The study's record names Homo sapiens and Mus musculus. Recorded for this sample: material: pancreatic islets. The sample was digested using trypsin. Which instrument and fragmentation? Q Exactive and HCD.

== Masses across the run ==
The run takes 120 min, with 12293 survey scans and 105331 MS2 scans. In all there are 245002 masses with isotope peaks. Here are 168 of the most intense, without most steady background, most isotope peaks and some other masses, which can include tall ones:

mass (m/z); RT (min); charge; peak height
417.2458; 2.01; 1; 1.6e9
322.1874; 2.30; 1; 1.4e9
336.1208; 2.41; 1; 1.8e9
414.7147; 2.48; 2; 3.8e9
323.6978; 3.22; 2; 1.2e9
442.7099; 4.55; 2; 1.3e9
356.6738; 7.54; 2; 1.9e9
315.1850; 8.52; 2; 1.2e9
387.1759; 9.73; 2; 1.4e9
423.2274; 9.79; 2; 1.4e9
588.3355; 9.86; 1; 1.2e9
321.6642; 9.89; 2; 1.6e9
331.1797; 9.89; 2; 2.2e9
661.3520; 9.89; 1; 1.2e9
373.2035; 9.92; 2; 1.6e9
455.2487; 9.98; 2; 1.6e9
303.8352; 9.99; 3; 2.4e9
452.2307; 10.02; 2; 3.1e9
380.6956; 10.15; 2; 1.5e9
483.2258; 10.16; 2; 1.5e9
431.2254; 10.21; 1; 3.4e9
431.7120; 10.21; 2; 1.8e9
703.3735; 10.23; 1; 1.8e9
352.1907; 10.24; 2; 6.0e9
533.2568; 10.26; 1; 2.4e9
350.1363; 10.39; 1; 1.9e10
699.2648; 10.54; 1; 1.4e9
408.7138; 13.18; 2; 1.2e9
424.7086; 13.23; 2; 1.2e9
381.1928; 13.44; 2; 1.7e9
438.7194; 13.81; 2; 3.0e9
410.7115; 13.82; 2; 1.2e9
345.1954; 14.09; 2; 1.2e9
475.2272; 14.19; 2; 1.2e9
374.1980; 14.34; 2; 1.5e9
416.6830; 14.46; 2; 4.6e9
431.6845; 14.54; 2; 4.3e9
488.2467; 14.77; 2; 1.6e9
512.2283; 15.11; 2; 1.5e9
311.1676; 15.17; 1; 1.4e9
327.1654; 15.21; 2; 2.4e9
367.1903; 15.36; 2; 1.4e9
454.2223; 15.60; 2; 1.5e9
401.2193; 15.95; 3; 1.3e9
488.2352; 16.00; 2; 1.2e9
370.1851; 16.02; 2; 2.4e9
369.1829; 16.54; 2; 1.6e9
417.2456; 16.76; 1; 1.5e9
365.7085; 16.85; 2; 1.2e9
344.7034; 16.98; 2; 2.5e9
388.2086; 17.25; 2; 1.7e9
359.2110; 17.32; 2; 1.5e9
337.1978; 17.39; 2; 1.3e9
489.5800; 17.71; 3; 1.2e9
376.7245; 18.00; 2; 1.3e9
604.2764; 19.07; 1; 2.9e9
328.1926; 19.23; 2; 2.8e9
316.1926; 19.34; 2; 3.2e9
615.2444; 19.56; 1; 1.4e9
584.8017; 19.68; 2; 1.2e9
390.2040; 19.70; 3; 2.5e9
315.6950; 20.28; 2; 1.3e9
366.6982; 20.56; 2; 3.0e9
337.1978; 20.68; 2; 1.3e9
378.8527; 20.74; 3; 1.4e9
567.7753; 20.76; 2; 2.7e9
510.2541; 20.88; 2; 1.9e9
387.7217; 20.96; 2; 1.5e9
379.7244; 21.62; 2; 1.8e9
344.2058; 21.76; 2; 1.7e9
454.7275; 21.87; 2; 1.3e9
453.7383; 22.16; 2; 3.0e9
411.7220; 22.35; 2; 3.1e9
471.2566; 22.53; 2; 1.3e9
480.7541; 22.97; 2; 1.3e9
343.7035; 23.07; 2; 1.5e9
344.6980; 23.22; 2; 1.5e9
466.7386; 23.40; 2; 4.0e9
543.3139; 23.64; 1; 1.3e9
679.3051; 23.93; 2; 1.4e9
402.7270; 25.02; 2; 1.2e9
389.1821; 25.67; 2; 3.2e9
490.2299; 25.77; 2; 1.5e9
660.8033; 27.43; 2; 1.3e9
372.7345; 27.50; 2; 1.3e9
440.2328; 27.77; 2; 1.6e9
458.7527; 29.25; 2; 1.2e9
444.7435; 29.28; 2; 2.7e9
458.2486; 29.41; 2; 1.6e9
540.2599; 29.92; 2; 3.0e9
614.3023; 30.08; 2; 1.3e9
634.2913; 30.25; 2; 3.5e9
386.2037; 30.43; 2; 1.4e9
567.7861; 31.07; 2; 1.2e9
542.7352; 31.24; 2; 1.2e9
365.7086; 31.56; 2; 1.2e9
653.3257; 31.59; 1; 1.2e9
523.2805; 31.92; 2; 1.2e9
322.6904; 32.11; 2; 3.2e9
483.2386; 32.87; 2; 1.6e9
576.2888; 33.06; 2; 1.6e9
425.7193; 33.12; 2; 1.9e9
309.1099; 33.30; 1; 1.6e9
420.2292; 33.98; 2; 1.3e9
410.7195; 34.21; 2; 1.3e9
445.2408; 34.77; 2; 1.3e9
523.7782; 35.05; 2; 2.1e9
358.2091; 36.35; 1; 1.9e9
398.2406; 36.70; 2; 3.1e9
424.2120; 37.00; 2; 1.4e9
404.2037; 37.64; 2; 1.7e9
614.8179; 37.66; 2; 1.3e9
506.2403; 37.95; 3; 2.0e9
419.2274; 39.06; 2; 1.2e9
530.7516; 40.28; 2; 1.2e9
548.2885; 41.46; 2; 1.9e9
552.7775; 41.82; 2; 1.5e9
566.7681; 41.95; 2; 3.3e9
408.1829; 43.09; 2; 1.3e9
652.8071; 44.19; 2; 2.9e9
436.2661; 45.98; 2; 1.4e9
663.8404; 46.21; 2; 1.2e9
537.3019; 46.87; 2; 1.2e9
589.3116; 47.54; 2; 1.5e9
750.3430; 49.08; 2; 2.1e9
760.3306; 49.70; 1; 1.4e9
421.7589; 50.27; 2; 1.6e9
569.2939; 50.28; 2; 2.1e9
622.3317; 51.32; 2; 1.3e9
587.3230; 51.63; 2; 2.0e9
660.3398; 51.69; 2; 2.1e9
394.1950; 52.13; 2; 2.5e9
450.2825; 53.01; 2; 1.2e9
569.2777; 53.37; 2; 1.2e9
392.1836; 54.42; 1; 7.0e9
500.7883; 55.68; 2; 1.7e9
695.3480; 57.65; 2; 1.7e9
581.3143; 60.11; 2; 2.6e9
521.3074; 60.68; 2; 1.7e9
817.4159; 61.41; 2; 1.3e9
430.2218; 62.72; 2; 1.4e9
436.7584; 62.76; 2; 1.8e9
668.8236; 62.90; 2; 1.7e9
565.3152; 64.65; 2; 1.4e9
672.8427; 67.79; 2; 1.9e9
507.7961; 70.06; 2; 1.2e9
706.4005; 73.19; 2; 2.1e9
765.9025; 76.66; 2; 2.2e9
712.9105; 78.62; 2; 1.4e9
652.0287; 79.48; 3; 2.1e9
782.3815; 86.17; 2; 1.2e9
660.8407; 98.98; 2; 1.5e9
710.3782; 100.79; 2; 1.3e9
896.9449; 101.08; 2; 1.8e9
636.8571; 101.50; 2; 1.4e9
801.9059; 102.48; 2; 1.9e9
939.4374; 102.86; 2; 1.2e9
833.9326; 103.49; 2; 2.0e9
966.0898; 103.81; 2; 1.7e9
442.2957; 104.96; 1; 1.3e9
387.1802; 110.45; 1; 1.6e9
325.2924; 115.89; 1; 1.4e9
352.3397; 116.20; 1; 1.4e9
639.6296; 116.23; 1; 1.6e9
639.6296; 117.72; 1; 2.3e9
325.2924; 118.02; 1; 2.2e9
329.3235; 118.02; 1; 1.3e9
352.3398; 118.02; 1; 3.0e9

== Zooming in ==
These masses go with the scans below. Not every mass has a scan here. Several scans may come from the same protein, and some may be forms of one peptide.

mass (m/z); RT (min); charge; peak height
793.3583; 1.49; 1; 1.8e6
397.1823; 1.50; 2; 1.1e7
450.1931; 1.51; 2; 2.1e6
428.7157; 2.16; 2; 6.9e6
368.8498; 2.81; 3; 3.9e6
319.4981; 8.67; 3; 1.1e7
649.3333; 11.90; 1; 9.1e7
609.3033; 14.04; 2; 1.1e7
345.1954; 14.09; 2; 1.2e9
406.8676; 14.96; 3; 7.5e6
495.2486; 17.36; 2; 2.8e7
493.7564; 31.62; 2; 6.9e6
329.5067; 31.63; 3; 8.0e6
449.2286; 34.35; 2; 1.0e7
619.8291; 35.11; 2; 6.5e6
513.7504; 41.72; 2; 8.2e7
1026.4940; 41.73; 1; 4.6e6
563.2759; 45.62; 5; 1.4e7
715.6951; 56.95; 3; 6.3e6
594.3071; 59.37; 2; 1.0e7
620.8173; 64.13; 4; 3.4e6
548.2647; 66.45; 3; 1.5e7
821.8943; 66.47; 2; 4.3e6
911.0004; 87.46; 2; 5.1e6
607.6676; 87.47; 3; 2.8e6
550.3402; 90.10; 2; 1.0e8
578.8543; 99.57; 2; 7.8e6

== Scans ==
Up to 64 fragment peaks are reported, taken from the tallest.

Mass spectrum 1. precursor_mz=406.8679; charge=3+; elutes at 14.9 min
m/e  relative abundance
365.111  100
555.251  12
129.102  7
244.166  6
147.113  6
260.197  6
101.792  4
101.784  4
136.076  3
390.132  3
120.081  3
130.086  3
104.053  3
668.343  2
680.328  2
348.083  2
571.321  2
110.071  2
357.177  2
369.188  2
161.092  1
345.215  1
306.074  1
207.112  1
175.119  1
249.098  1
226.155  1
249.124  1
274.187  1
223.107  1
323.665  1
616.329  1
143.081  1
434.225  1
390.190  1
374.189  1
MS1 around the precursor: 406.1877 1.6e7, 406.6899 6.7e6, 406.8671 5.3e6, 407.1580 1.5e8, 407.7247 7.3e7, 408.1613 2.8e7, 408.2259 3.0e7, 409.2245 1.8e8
Assigned peaks: y1 (175.12), y2 (274.19), y5 (668.34), y7(2+) (434.23), y6-NH3(2+) (390.19), a2 (161.09), imm. H (110.07), imm. Y (136.08)
Peptide call: TSYAQHQ[Deamidated]QVR
Chance of being right: 0.30
Competing matches: TSYAQHQQ[Deamidated]VR [0.25]; GVSMPNM[Oxidation]LEPK [0.05]

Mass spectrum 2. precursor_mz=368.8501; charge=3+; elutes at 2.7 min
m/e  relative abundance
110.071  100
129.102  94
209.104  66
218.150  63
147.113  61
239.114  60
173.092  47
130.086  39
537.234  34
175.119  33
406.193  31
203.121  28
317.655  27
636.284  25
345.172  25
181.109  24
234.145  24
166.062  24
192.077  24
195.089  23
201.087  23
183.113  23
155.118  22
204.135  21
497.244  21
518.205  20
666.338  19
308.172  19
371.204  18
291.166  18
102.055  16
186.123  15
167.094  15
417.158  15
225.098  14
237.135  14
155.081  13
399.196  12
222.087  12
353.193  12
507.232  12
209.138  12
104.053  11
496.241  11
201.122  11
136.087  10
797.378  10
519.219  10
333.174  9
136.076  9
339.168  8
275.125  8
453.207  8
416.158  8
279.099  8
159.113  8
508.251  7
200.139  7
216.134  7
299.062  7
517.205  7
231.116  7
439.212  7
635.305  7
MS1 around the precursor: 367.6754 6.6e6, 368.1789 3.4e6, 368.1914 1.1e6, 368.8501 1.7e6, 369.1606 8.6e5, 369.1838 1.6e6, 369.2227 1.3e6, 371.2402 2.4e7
Assigned peaks: y1 (147.11), y2 (234.15), y3 (371.20), y6 (666.34), y7 (797.38), y9(3+) (345.17), b2 (209.10), b3 (308.17), b4 (439.21), y1-H2O (129.10), y1-NH3 (130.09), y2-H2O (216.13), y3-H2O (353.19), y9-H2O(2+) (508.25), a2 (181.11), imm. M (104.05), imm. H (110.07)
Peptide call: AHVMASHHSK
Chance of being right: 0.99

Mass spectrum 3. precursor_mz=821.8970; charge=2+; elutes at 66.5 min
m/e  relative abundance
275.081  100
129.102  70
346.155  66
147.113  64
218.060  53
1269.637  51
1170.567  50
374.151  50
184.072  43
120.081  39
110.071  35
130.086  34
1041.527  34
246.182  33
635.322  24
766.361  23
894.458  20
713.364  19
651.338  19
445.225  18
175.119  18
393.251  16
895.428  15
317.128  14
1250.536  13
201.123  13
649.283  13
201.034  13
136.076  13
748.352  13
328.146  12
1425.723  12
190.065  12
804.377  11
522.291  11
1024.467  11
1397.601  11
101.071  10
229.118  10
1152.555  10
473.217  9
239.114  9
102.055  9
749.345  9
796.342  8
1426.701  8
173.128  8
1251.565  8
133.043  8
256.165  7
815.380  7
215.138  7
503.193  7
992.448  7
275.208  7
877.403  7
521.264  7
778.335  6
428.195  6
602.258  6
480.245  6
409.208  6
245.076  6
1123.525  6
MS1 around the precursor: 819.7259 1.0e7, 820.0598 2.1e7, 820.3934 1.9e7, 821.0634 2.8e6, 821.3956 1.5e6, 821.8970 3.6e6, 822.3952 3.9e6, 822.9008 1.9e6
Assigned peaks: y1 (147.11), y2 (246.18), y3 (393.25), y4 (522.29), y5 (651.34), y6 (766.36), y7 (894.46), y8 (1041.53), y8(2+) (521.26), y9 (1170.57), y10 (1269.64), y10(2+) (635.32), y12 (1425.72), y12(2+) (713.36), b2 (218.06), b3 (275.08), b4 (374.15), b5 (473.22), b6 (602.26), b9 (992.45), b11 (1250.54), b12 (1397.60), y1-H2O (129.10), y1-NH3 (130.09), y6-H2O (748.35), y9-H2O (1152.56), a2 (190.07), a4 (346.16), a5 (445.23), internal-VE-CO (201.12), internal-VE (229.12), internal-DE (245.08), internal-GVV (256.17), internal-C[Carbamidomethyl]GV (317.13), imm. E (102.06), imm. F (120.08), imm. C(cam) (133.04)
Peptide call: GC[Carbamidomethyl]GVVEFKDEEFVK
Chance of being right: 0.99

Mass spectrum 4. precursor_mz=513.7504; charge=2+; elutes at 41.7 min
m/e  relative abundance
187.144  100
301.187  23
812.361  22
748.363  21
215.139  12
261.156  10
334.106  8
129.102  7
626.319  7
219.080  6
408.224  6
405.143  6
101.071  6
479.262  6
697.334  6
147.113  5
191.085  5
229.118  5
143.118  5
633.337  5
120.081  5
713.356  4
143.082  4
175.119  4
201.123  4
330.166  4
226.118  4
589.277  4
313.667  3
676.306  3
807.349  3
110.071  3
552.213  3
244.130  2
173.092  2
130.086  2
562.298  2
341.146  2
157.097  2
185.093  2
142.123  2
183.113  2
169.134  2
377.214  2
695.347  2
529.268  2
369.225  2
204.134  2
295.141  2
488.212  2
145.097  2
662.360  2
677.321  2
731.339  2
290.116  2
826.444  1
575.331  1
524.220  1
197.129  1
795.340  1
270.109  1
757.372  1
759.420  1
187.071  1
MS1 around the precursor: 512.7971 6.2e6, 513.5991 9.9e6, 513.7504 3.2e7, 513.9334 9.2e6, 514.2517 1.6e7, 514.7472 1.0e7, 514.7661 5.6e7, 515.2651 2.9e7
Assigned peaks: y1 (147.11), y2 (261.16), y3 (408.22), y4 (479.26), y6 (697.33), y7 (812.36), b2 (215.14), b3 (330.17), y1-H2O (129.10), y1-NH3 (130.09), y2-NH3 (244.13), y5-CH4SO (562.30), y6-CH4SO (633.34), y7-CH4SO (748.36), y7-NH3 (795.34), b2-H2O (197.13), a2 (187.14), internal-DA (187.07), internal-AM[Oxidation]-CO (191.09), internal-LD-CO (201.12), internal-AM[Oxidation] (219.08), internal-LD (229.12), internal-AM[Oxidation]A (290.12), internal-DAM[Oxidation] (334.11), internal-DAM[Oxidation]A (405.14), imm. F (120.08)
Peptide call: TLDAM[Oxidation]AFNK
Chance of being right: 0.99

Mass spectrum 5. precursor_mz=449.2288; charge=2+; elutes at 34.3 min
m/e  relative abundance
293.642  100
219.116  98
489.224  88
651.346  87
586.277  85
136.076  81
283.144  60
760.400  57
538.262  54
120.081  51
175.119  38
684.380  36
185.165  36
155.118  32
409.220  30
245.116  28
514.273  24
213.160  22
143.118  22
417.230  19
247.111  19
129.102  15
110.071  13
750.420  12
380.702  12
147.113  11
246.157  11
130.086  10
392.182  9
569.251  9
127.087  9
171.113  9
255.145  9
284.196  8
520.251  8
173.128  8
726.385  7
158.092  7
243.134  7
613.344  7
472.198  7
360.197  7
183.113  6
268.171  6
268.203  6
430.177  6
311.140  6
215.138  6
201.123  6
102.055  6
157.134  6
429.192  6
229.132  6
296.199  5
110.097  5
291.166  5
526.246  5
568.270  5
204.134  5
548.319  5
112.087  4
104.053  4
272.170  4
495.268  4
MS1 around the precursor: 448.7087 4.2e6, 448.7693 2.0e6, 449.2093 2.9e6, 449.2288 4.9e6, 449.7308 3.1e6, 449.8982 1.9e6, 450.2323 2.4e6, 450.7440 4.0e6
Assigned peaks: y1 (175.12), y2 (246.16), y3 (409.22), y4 (538.26), y5 (651.35), y6 (750.42), b2 (247.11), b3 (360.20), y1-NH3 (158.09), y2-NH3 (229.13), y4-H2O (520.25), b2-CH4SO (183.11), b3-CH4SO (296.20), a2 (219.12), precursor-CH4SO(2+) (417.23), imm. E (102.06), imm. M (104.05), imm. R-NH3 (112.09), imm. Y (136.08)
Peptide call: M[Oxidation]VIEYAR
Chance of being right: 0.70
Competing matches: M[Oxidation]VLEYAR [0.30]

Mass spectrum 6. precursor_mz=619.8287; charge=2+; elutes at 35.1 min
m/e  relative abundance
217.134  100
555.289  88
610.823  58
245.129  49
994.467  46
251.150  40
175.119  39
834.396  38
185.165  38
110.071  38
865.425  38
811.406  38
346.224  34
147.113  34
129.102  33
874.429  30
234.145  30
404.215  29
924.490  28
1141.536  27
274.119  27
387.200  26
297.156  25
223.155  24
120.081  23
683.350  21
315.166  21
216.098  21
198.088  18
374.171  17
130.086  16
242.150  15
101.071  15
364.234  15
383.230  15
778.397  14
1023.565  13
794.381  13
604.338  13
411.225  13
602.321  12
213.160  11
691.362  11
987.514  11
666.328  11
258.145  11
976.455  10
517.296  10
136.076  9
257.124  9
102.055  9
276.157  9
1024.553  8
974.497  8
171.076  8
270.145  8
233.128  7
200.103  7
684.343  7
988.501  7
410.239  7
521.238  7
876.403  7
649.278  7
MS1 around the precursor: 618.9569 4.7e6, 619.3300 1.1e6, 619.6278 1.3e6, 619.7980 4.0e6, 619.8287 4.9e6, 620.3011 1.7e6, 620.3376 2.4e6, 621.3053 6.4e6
Assigned peaks: y1 (175.12), y3 (387.20), y5 (555.29), y6 (683.35), y7 (811.41), y8 (924.49), y9 (1023.57), b2 (216.10), b3 (315.17), y7-NH3 (794.38), b2-H2O (198.09), b3-H2O (297.16), b4-H2O (410.24), b4-NH3 (411.23), a1 (101.07), precursor-H2O(2+) (610.82)
Peptide call: QSVIQQPAPDR
Chance of being right: 0.99

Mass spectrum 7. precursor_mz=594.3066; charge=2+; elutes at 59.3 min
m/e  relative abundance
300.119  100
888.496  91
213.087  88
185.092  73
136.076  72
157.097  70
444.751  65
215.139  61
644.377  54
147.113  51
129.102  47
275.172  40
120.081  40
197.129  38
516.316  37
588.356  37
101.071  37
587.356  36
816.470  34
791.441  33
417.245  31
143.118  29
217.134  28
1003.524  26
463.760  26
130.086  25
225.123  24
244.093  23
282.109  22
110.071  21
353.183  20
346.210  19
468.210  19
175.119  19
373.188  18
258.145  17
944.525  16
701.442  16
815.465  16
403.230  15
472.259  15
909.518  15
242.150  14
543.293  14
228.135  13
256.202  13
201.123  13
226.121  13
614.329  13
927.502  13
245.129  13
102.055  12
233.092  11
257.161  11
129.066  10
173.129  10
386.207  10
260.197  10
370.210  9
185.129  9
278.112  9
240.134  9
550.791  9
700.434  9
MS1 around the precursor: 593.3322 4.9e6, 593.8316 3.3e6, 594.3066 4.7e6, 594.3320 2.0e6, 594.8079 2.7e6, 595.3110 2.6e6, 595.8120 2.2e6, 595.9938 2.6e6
Assigned peaks: y1 (147.11), y2 (275.17), y3 (346.21), y4 (417.25), y5 (516.32), y6 (587.36), y7 (644.38), y8 (791.44), y9 (888.50), y9(2+) (444.75), y10 (1003.52), y11(2+) (550.79), b2 (185.09), b3 (300.12), y1-H2O (129.10), y1-NH3 (130.09), y2-H2O (257.16), y2-NH3 (258.15), b3-H2O (282.11), a2 (157.10), internal-GA (129.07), internal-PD (213.09), internal-PF-CO (217.13), internal-GAV (228.14), internal-AVA (242.15), internal-PF (245.13), internal-VAAQ (370.21), internal-PFGA (373.19), internal-PFGAV (472.26), internal-PFGAVA (543.29), imm. Q (101.07), imm. F (120.08)
Peptide call: SPDPFGAVAAQK
Chance of being right: 0.99

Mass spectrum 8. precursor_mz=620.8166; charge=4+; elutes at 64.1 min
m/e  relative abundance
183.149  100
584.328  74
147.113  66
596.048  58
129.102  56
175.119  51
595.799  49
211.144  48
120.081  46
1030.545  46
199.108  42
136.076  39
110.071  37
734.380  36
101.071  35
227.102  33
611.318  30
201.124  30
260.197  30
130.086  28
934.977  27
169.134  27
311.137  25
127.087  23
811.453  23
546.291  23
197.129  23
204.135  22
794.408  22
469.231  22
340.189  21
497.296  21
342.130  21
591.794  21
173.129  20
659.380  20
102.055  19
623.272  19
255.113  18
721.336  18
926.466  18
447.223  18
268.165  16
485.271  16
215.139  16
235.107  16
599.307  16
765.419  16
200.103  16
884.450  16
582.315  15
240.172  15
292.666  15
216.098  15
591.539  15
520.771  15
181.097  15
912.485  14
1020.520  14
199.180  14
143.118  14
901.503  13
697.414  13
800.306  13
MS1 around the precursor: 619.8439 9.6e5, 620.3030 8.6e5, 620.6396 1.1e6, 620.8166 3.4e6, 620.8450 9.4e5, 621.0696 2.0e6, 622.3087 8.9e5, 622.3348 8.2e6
Assigned peaks: none made
Peptide call: unassigned

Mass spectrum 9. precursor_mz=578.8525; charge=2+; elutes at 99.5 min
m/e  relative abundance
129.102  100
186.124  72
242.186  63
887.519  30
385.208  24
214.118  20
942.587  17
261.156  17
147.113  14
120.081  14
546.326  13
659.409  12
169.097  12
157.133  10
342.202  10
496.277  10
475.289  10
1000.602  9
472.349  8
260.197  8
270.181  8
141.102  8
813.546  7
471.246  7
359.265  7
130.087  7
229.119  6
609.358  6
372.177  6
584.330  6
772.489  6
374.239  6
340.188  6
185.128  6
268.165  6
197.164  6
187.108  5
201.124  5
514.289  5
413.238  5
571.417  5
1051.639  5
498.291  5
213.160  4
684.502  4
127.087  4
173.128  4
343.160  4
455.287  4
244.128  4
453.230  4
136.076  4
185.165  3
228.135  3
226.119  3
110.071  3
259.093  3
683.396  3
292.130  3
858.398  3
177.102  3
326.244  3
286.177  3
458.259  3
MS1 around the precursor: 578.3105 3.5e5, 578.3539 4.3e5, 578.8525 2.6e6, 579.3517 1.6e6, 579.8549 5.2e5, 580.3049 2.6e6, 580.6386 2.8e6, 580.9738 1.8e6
Assigned peaks: y1 (147.11), y2 (261.16), y3 (374.24), y4 (475.29), y5 (546.33), y6 (659.41), y7 (772.49), y8 (887.52), y9 (1000.60), b2 (270.18), b3 (385.21), b4 (498.29), y1-NH3 (130.09), y2-NH3 (244.13), y4-NH3 (458.26), a1 (129.10), a2 (242.19), internal-IA-CO (157.13), internal-IA (185.13), internal-LD-CO (201.12), internal-IN (228.14), internal-LD (229.12), internal-IAT-H2O (268.17), internal-IAT (286.18), internal-LDI (342.20), internal-DIIA (413.24), internal-LDII (455.29)
Peptide call: [Carbamidomethyl]-VLDIIATINK
Chance of being right: 0.90

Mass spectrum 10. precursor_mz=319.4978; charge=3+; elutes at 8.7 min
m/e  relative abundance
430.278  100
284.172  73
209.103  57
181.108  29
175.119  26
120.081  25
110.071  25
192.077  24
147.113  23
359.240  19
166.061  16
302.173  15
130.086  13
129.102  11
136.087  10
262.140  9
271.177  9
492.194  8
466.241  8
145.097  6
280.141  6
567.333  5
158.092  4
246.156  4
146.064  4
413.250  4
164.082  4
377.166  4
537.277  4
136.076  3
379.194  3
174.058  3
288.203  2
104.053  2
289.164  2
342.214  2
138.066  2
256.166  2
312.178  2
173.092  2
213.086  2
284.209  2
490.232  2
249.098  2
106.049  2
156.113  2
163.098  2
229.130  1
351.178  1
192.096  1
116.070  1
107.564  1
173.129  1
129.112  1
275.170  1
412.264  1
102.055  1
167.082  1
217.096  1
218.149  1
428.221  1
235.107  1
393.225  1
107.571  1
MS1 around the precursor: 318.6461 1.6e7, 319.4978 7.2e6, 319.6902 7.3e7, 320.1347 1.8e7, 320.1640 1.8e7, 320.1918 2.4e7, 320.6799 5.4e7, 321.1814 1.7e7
Assigned peaks: y1 (147.11), y2 (275.17), y7(2+) (428.22), y1-H2O (129.10), y1-NH3 (130.09), imm. E (102.06), imm. H (110.07)
Peptide call: TSNEHLQK
Chance of being right: 0.55

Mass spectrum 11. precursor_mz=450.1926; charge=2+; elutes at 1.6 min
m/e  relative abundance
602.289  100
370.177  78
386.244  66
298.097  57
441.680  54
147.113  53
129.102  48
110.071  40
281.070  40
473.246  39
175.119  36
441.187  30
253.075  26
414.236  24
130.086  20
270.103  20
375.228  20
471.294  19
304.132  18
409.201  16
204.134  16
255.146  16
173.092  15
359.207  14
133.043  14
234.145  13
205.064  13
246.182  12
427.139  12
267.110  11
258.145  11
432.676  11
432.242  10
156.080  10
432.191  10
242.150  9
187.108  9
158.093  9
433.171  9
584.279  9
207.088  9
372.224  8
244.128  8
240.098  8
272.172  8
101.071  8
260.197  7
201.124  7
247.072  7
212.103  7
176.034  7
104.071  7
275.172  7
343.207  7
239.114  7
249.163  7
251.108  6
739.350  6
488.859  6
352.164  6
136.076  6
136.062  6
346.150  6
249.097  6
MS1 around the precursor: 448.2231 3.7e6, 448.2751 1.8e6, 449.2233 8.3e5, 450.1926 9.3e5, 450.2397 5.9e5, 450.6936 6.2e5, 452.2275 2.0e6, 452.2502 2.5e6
Assigned peaks: y1 (175.12), y2 (272.17), y3 (359.21), y4 (473.25), y5 (602.29), y6 (739.35), y6(2+) (370.18), b2 (298.10), b3 (427.14), y1-NH3 (158.09), y2-NH3 (255.15), y5-H2O (584.28), a1 (133.04), a2 (270.10), precursor-H2O(2+) (441.19), precursor-NH3(2+) (441.68), internal-HE-CO (239.11), internal-HE-H2O (249.10), internal-HE (267.11), imm. H (110.07)
Peptide call: C[Carbamidomethyl]HENSPR
Chance of being right: 0.99

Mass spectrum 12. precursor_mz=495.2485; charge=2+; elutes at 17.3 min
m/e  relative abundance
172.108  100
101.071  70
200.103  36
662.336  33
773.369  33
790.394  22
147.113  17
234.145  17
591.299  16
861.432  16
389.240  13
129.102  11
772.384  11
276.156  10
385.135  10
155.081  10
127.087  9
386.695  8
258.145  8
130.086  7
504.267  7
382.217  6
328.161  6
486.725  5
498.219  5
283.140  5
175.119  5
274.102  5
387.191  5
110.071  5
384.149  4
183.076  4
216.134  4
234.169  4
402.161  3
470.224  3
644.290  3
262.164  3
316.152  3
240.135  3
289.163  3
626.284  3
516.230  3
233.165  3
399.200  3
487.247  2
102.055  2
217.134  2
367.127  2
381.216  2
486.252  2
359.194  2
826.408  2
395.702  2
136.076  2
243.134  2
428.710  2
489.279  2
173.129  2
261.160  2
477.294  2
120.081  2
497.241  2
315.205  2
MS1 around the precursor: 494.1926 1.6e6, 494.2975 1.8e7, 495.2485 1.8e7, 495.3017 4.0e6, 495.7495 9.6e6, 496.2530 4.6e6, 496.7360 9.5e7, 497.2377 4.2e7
Assigned peaks: y1 (147.11), y2 (276.16), y3 (389.24), y4 (504.27), y5 (591.30), y6 (662.34), y7 (790.39), y7(2+) (395.70), y8 (861.43), b2 (200.10), b3 (328.16), b4 (399.20), y1-H2O (129.10), y1-NH3 (130.09), y2-H2O (258.15), y7-H2O (772.38), y7-NH3 (773.37), y7-H2O(2+) (386.70), y7-NH3(2+) (387.19), a1 (101.07), a2 (172.11), internal-LE (243.13), internal-ASD (274.10), internal-SDL (316.15), internal-QASD (402.16), imm. E (102.06)
Peptide call: [Carbamidomethyl]-AAQASDLEK
Chance of being right: 0.80

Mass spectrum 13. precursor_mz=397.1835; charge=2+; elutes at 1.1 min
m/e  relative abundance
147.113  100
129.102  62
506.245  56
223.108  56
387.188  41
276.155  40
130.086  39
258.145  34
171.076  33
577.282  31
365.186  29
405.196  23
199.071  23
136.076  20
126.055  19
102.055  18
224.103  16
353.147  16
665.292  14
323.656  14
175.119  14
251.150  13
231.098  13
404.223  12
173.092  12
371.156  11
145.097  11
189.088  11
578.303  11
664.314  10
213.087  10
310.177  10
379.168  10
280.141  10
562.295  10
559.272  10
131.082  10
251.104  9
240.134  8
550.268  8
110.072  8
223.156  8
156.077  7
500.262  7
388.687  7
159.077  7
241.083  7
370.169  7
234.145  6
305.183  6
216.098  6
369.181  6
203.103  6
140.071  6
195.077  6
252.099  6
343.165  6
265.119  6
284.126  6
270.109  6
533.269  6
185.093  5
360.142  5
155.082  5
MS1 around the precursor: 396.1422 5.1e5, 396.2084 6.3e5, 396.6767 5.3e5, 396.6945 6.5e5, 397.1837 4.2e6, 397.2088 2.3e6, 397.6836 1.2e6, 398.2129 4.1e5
Assigned peaks: y1 (147.11), y2 (276.16), y3 (405.20), y4 (506.25), y5 (577.28), y6 (664.31), y1-H2O (129.10), y1-NH3 (130.09), y2-H2O (258.15), y3-H2O (387.19), y5-H2O (559.27), y5-H2O(2+) (280.14), y6-H2O(2+) (323.66), b2-H2O (199.07), b3-H2O (270.11), b4-H2O (371.16), a1 (102.06), a2 (189.09), internal-SA-CO (131.08), internal-AT-CO (145.10), internal-AT-H2O (155.08), internal-SA (159.08), internal-AT (173.09), internal-TE-CO (203.10), internal-TE-H2O (213.09), internal-TE (231.10), internal-TEE (360.14)
Peptide call: ESATEEK
Chance of being right: 0.99

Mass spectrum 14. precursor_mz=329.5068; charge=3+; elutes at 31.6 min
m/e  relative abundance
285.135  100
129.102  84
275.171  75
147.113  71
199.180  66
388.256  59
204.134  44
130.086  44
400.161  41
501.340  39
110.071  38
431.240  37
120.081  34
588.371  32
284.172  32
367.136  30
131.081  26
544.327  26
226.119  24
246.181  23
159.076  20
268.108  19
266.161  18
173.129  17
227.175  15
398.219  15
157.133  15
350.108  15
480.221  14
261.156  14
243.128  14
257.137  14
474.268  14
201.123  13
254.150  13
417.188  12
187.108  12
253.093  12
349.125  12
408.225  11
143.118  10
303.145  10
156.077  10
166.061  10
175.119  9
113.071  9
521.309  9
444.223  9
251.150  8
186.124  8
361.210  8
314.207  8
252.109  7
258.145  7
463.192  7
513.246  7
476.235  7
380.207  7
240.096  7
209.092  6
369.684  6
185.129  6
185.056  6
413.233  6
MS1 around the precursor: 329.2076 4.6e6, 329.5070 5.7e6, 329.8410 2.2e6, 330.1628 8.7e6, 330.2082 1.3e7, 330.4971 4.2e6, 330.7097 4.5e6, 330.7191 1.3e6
Assigned peaks: y1 (147.11), y2 (261.16), y2(2+) (131.08), y3 (408.23), y4 (521.31), y7(2+) (444.22), y1-H2O (129.10), y1-NH3 (130.09), a2 (187.11), imm. H (110.07), imm. F (120.08)
Peptide call: VDNHLFNK
Chance of being right: 0.99

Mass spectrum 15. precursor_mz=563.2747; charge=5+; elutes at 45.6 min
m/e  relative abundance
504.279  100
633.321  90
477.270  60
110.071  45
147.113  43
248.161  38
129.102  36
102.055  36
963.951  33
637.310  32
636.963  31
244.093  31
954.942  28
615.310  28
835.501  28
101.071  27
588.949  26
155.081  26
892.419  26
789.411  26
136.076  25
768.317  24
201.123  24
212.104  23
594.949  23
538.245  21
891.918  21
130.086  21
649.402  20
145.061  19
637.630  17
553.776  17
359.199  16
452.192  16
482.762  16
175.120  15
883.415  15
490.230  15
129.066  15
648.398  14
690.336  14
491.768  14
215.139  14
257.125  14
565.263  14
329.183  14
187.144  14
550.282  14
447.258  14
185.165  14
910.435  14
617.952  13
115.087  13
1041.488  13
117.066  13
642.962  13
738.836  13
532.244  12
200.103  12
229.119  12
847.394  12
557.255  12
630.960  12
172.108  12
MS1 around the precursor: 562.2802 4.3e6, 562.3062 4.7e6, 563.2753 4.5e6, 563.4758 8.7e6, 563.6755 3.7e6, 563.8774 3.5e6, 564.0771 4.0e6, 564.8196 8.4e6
Assigned peaks: none made
Peptide call: unassigned

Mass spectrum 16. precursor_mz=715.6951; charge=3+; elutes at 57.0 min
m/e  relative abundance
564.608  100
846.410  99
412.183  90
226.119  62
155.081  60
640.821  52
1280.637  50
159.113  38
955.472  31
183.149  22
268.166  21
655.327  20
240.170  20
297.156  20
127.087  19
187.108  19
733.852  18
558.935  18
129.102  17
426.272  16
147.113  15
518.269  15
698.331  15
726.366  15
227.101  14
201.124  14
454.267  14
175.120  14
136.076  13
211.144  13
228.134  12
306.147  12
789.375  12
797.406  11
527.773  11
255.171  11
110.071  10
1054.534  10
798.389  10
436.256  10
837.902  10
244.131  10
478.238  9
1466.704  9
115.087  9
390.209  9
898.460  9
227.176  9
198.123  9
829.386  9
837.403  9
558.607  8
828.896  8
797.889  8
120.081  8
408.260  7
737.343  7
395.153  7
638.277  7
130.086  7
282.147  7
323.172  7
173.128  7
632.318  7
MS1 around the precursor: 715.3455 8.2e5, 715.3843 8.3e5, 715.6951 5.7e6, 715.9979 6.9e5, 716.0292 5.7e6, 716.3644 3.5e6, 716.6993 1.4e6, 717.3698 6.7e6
Assigned peaks: y1 (175.12), y3 (390.21), y4 (518.27), y5 (655.33), y6 (726.37), y7 (797.41), y8 (898.46), y9 (955.47), y9(2+) (478.24), y10 (1054.53), y10(2+) (527.77), y12 (1280.64), y12(2+) (640.82), y13(2+) (698.33), y14 (1466.70), y14(2+) (733.85), y15(2+) (797.89), y16(2+) (846.41), b2 (187.11), b3 (244.13), b5 (454.27), y12-NH3(2+) (632.32), y15-NH3(2+) (789.38), y16-H2O(2+) (837.40), y16-NH3(2+) (837.90), b3-H2O (226.12), b4-H2O (323.17), b5-H2O (436.26), a2 (159.11), a5 (426.27), internal-GP-CO (127.09), internal-GP (155.08), internal-PL-CO (183.15), internal-PL (211.14), internal-PE (227.10), internal-GPL (268.17), internal-PQA (297.16), internal-PQAD (412.18), internal-PQADPE (638.28), imm. H (110.07), y15(2+) M+1 (798.39)
Peptide call: SVGPLPQADPEVGTAAHQTNR
Chance of being right: 0.99

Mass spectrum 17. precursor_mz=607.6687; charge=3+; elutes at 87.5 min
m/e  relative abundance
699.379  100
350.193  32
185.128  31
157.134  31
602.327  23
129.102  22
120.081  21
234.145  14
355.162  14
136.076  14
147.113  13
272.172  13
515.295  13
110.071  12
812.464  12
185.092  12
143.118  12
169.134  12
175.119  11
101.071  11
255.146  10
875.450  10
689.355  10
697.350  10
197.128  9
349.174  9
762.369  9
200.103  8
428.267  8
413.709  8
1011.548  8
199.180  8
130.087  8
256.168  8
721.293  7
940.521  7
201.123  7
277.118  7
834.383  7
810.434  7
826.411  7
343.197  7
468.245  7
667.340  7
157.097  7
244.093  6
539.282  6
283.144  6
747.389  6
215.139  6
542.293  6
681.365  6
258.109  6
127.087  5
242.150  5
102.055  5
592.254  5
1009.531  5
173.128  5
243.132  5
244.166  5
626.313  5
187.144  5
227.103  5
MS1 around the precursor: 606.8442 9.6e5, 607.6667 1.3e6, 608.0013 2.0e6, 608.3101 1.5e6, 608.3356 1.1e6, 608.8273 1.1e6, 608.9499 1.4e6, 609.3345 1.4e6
Assigned peaks: y1 (175.12), y2 (272.17), y5 (515.30), y6 (602.33), y7 (699.38), y7(2+) (350.19), y8 (812.46), y9 (940.52), b2 (185.13), b3 (256.17), b4 (343.20), b7 (697.35), b8 (810.43), b10 (1009.53), y2-NH3 (255.15), y7-H2O (681.37), a2 (157.13), internal-GV-CO (129.10), internal-GV (157.10), internal-VP-CO (169.13), internal-SP (185.09), internal-VP (197.13), internal-AQ (200.10), internal-PE (227.10), internal-QL (242.15), internal-EQ (258.11), internal-PEQ (355.16), internal-PEQL (468.25), internal-PEQLA (539.28), internal-PEQLAQ (667.34), imm. Q (101.07), imm. E (102.06)
Peptide call: ALASPEQLAQLPSSGVPR
Chance of being right: 0.99

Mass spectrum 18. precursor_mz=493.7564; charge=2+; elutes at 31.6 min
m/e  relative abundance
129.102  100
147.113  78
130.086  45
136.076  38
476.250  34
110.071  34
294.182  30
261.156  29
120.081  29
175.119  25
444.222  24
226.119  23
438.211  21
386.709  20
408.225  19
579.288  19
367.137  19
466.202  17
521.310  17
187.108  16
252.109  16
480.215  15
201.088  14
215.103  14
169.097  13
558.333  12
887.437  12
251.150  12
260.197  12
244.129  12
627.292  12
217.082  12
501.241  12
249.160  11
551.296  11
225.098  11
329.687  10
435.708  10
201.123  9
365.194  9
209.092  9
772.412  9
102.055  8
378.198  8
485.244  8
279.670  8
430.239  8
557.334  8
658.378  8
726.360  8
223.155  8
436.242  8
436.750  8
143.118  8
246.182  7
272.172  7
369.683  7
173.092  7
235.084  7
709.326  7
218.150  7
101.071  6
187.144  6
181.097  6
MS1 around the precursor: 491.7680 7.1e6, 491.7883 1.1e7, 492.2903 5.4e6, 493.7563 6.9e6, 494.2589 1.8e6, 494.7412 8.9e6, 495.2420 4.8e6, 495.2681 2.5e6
Same neutral mass as scan 14, at another charge and at about the same time. Recurring here: that scan's y1, y2, y3, y4 and y7(2+).
Assigned peaks: y1 (147.11), y2 (261.16), y3 (408.23), y4 (521.31), y5(2+) (329.69), y6 (772.41), y6(2+) (386.71), y7 (887.44), y7(2+) (444.22), b2 (215.10), b4 (466.20), b5 (579.29), b6 (726.36), y1-H2O (129.10), y1-NH3 (130.09), y2-NH3 (244.13), y6-NH3(2+) (378.20), y7-NH3(2+) (435.71), b6-NH3 (709.33), a2 (187.11), a4 (438.21), a5 (551.30), precursor-NH3(2+) (485.24), internal-HL-CO (223.16), internal-HL (251.15), internal-NH (252.11), internal-NHL (365.19), internal-DNH (367.14), imm. H (110.07), imm. F (120.08)
Peptide call: VDNHLFNK
Chance of being right: 0.99

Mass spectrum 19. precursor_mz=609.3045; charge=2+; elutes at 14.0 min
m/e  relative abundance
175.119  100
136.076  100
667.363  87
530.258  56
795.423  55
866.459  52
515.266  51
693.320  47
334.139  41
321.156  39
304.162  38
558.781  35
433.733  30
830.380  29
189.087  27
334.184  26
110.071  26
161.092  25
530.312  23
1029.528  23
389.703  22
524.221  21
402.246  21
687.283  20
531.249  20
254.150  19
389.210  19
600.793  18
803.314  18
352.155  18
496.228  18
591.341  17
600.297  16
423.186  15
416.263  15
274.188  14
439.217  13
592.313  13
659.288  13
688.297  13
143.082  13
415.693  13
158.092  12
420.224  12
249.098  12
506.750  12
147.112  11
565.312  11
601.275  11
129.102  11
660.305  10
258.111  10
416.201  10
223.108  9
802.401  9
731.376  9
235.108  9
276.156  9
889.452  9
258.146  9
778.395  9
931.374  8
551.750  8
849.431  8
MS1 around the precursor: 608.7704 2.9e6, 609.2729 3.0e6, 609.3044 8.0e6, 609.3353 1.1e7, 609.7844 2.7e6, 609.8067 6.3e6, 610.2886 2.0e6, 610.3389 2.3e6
Assigned peaks: y1 (175.12), y2 (274.19), y3 (402.25), y5 (667.36), y5(2+) (334.18), y6 (795.42), y7 (866.46), y7(2+) (433.73), y8 (1029.53), y8(2+) (515.27), y9(2+) (558.78), b2 (189.09), b4 (423.19), b6 (688.30), y1-NH3 (158.09), y6-NH3 (778.40), y6-NH3(2+) (389.70), y7-NH3 (849.43), y8-NH3(2+) (506.75), b3-H2O (334.14), a2 (161.09), a6 (660.31), precursor-H2O(2+) (600.30), precursor-NH3(2+) (600.79), internal-YA (235.11), imm. H (110.07), imm. Y (136.08)
Peptide call: TSYAQHQQVR
Chance of being right: 0.99
Further peaks fit a co-eluting peptide: GGGSQHYPEER, 2+, precursor 608.77. Ions: y2 (304.16), b6 (524.22), y4 (530.26), b7 (687.28), y5 (693.32), y6 (830.38)

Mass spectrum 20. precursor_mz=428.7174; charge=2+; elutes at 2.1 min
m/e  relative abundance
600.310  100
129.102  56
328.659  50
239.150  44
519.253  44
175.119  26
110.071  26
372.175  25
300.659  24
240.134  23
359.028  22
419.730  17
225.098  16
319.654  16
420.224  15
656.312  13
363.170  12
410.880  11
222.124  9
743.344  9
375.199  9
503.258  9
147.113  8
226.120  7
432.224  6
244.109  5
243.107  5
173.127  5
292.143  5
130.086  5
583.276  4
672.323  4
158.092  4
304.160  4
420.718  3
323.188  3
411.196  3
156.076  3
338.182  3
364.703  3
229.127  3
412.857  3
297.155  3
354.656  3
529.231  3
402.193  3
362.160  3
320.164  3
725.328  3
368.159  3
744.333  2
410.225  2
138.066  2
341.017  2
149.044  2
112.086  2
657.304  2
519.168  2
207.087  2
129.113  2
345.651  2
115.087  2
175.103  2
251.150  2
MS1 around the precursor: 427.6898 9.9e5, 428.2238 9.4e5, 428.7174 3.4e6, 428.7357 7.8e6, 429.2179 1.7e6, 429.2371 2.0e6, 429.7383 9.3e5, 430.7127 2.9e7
Assigned peaks: y1 (175.12), y2 (304.16), y3 (432.22), y4 (519.25), y5 (656.31), y5(2+) (328.66), y6 (743.34), y6(2+) (372.18), b3 (338.18), y1-NH3 (158.09), y5-H2O(2+) (319.65), y6-H2O (725.33), y6-H2O(2+) (363.17), a2 (173.13), imm. H (110.07), imm. R-NH3 (112.09), imm. R (129.11)
Peptide call: LSHSQER
Chance of being right: 0.99

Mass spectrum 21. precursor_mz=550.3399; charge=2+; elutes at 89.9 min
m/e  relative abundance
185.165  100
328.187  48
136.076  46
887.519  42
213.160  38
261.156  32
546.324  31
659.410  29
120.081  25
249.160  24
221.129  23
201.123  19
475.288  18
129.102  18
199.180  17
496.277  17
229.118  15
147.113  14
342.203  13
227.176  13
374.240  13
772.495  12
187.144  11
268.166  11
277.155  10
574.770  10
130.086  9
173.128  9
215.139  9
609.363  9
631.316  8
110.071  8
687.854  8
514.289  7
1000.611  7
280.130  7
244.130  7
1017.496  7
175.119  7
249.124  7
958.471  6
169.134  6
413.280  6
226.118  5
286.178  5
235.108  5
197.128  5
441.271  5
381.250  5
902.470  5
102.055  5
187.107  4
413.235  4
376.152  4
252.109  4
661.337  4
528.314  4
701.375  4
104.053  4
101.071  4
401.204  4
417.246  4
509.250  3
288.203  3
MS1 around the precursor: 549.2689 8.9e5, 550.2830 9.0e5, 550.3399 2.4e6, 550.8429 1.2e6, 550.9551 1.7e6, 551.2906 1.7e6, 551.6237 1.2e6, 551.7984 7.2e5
Relative to scan 9, the neutral mass is about 57.03 Da lighter. The peaks in common include scan 9's y2, y3, y4, y5, y6, y7, y8 and y9. Moved by the same mass: that scan's b2 to 213.16, b3 to 328.19, b4 to 441.27.
Assigned peaks: y1 (147.11), y2 (261.16), y3 (374.24), y4 (475.29), y5 (546.32), y6 (659.41), y7 (772.50), y8 (887.52), y9 (1000.61), b2 (213.16), b3 (328.19), b4 (441.27), y1-H2O (129.10), y1-NH3 (130.09), y2-NH3 (244.13), y5-H2O (528.31), a2 (185.17), internal-TI-CO (187.14), internal-TI-H2O (197.13), internal-II-CO (199.18), internal-LD-CO (201.12), internal-TI (215.14), internal-II (227.18), internal-LD (229.12), internal-IAT-H2O (268.17), internal-IAT (286.18), internal-LDI (342.20)
Peptide call: VLDIIATINK
Chance of being right: 0.99

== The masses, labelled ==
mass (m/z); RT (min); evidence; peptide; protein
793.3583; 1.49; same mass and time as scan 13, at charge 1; ESATEEK; DCTN2 (or a close relative)
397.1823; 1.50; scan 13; ESATEEK; DCTN2 (or a close relative)
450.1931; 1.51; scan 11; C[Carbamidomethyl]HENSPR; PIP4K2A
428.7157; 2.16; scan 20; LSHSQER; TPR
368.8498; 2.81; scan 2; AHVMASHHSK; MLPH
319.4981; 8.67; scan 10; TSNEHLQK (uncertain); TPR, if the peptide is right
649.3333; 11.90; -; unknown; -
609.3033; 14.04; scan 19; TSYAQHQQVR; RPS3A
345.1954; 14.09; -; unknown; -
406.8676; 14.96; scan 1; TSYAQHQ[Deamidated]QVR (only a guess); RPS3A, if the peptide is right
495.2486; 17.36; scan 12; [Carbamidomethyl]-AAQASDLEK (uncertain); TALDO1, if the peptide is right
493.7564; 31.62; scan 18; VDNHLFNK; PIP4K2A (or a close relative)
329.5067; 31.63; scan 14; VDNHLFNK; PIP4K2A (or a close relative)
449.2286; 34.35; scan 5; M[Oxidation]VIEYAR (I or L uncertain); HEXB
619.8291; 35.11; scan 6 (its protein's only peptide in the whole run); QSVIQQPAPDR; ZSCAN18 (rests on one peptide)
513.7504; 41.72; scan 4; TLDAM[Oxidation]AFNK; HEXB
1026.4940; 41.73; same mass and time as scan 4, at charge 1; TLDAM[Oxidation]AFNK; HEXB
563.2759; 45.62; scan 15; unknown; -
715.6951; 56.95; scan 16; SVGPLPQADPEVGTAAHQTNR; MLPH
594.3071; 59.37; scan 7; SPDPFGAVAAQK; TSC22D4
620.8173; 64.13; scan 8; unknown; -
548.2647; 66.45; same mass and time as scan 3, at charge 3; GC[Carbamidomethyl]GVVEFKDEEFVK; MYEF2
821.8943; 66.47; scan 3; GC[Carbamidomethyl]GVVEFKDEEFVK; MYEF2
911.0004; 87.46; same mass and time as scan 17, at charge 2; ALASPEQLAQLPSSGVPR; TSC22D4
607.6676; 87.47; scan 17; ALASPEQLAQLPSSGVPR; TSC22D4
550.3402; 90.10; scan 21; VLDIIATINK; HEXB
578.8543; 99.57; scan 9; [Carbamidomethyl]-VLDIIATINK; HEXB

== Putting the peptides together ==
- Scans 2 and 16: 2 peptides of Melanophilin (MLPH, Q9BV36). These scans cover residues 321-330 and 420-440 of its 600 residues.
- Scans 4, 5, 9 and 21: 3 peptides of Beta-hexosaminidase subunit beta (HEXB, P07686). These scans cover residues 222-230, 273-279 and 391-400 of its 556 residues.
- Scans 7 and 17: 2 peptides of TSC22 domain family protein 4 (TSC22D4, Q9Y3Q8). These scans cover residues 279-290 and 367-384 of its 395 residues.
- Scans 11, 14 and 18: 2 peptides of Phosphatidylinositol 5-phosphate 4-kinase type-2 alpha (PIP4K2A, P48426). These scans cover residues 74-81 and 343-349 of its 406 residues. 1 of the peptides could also come from a close relative.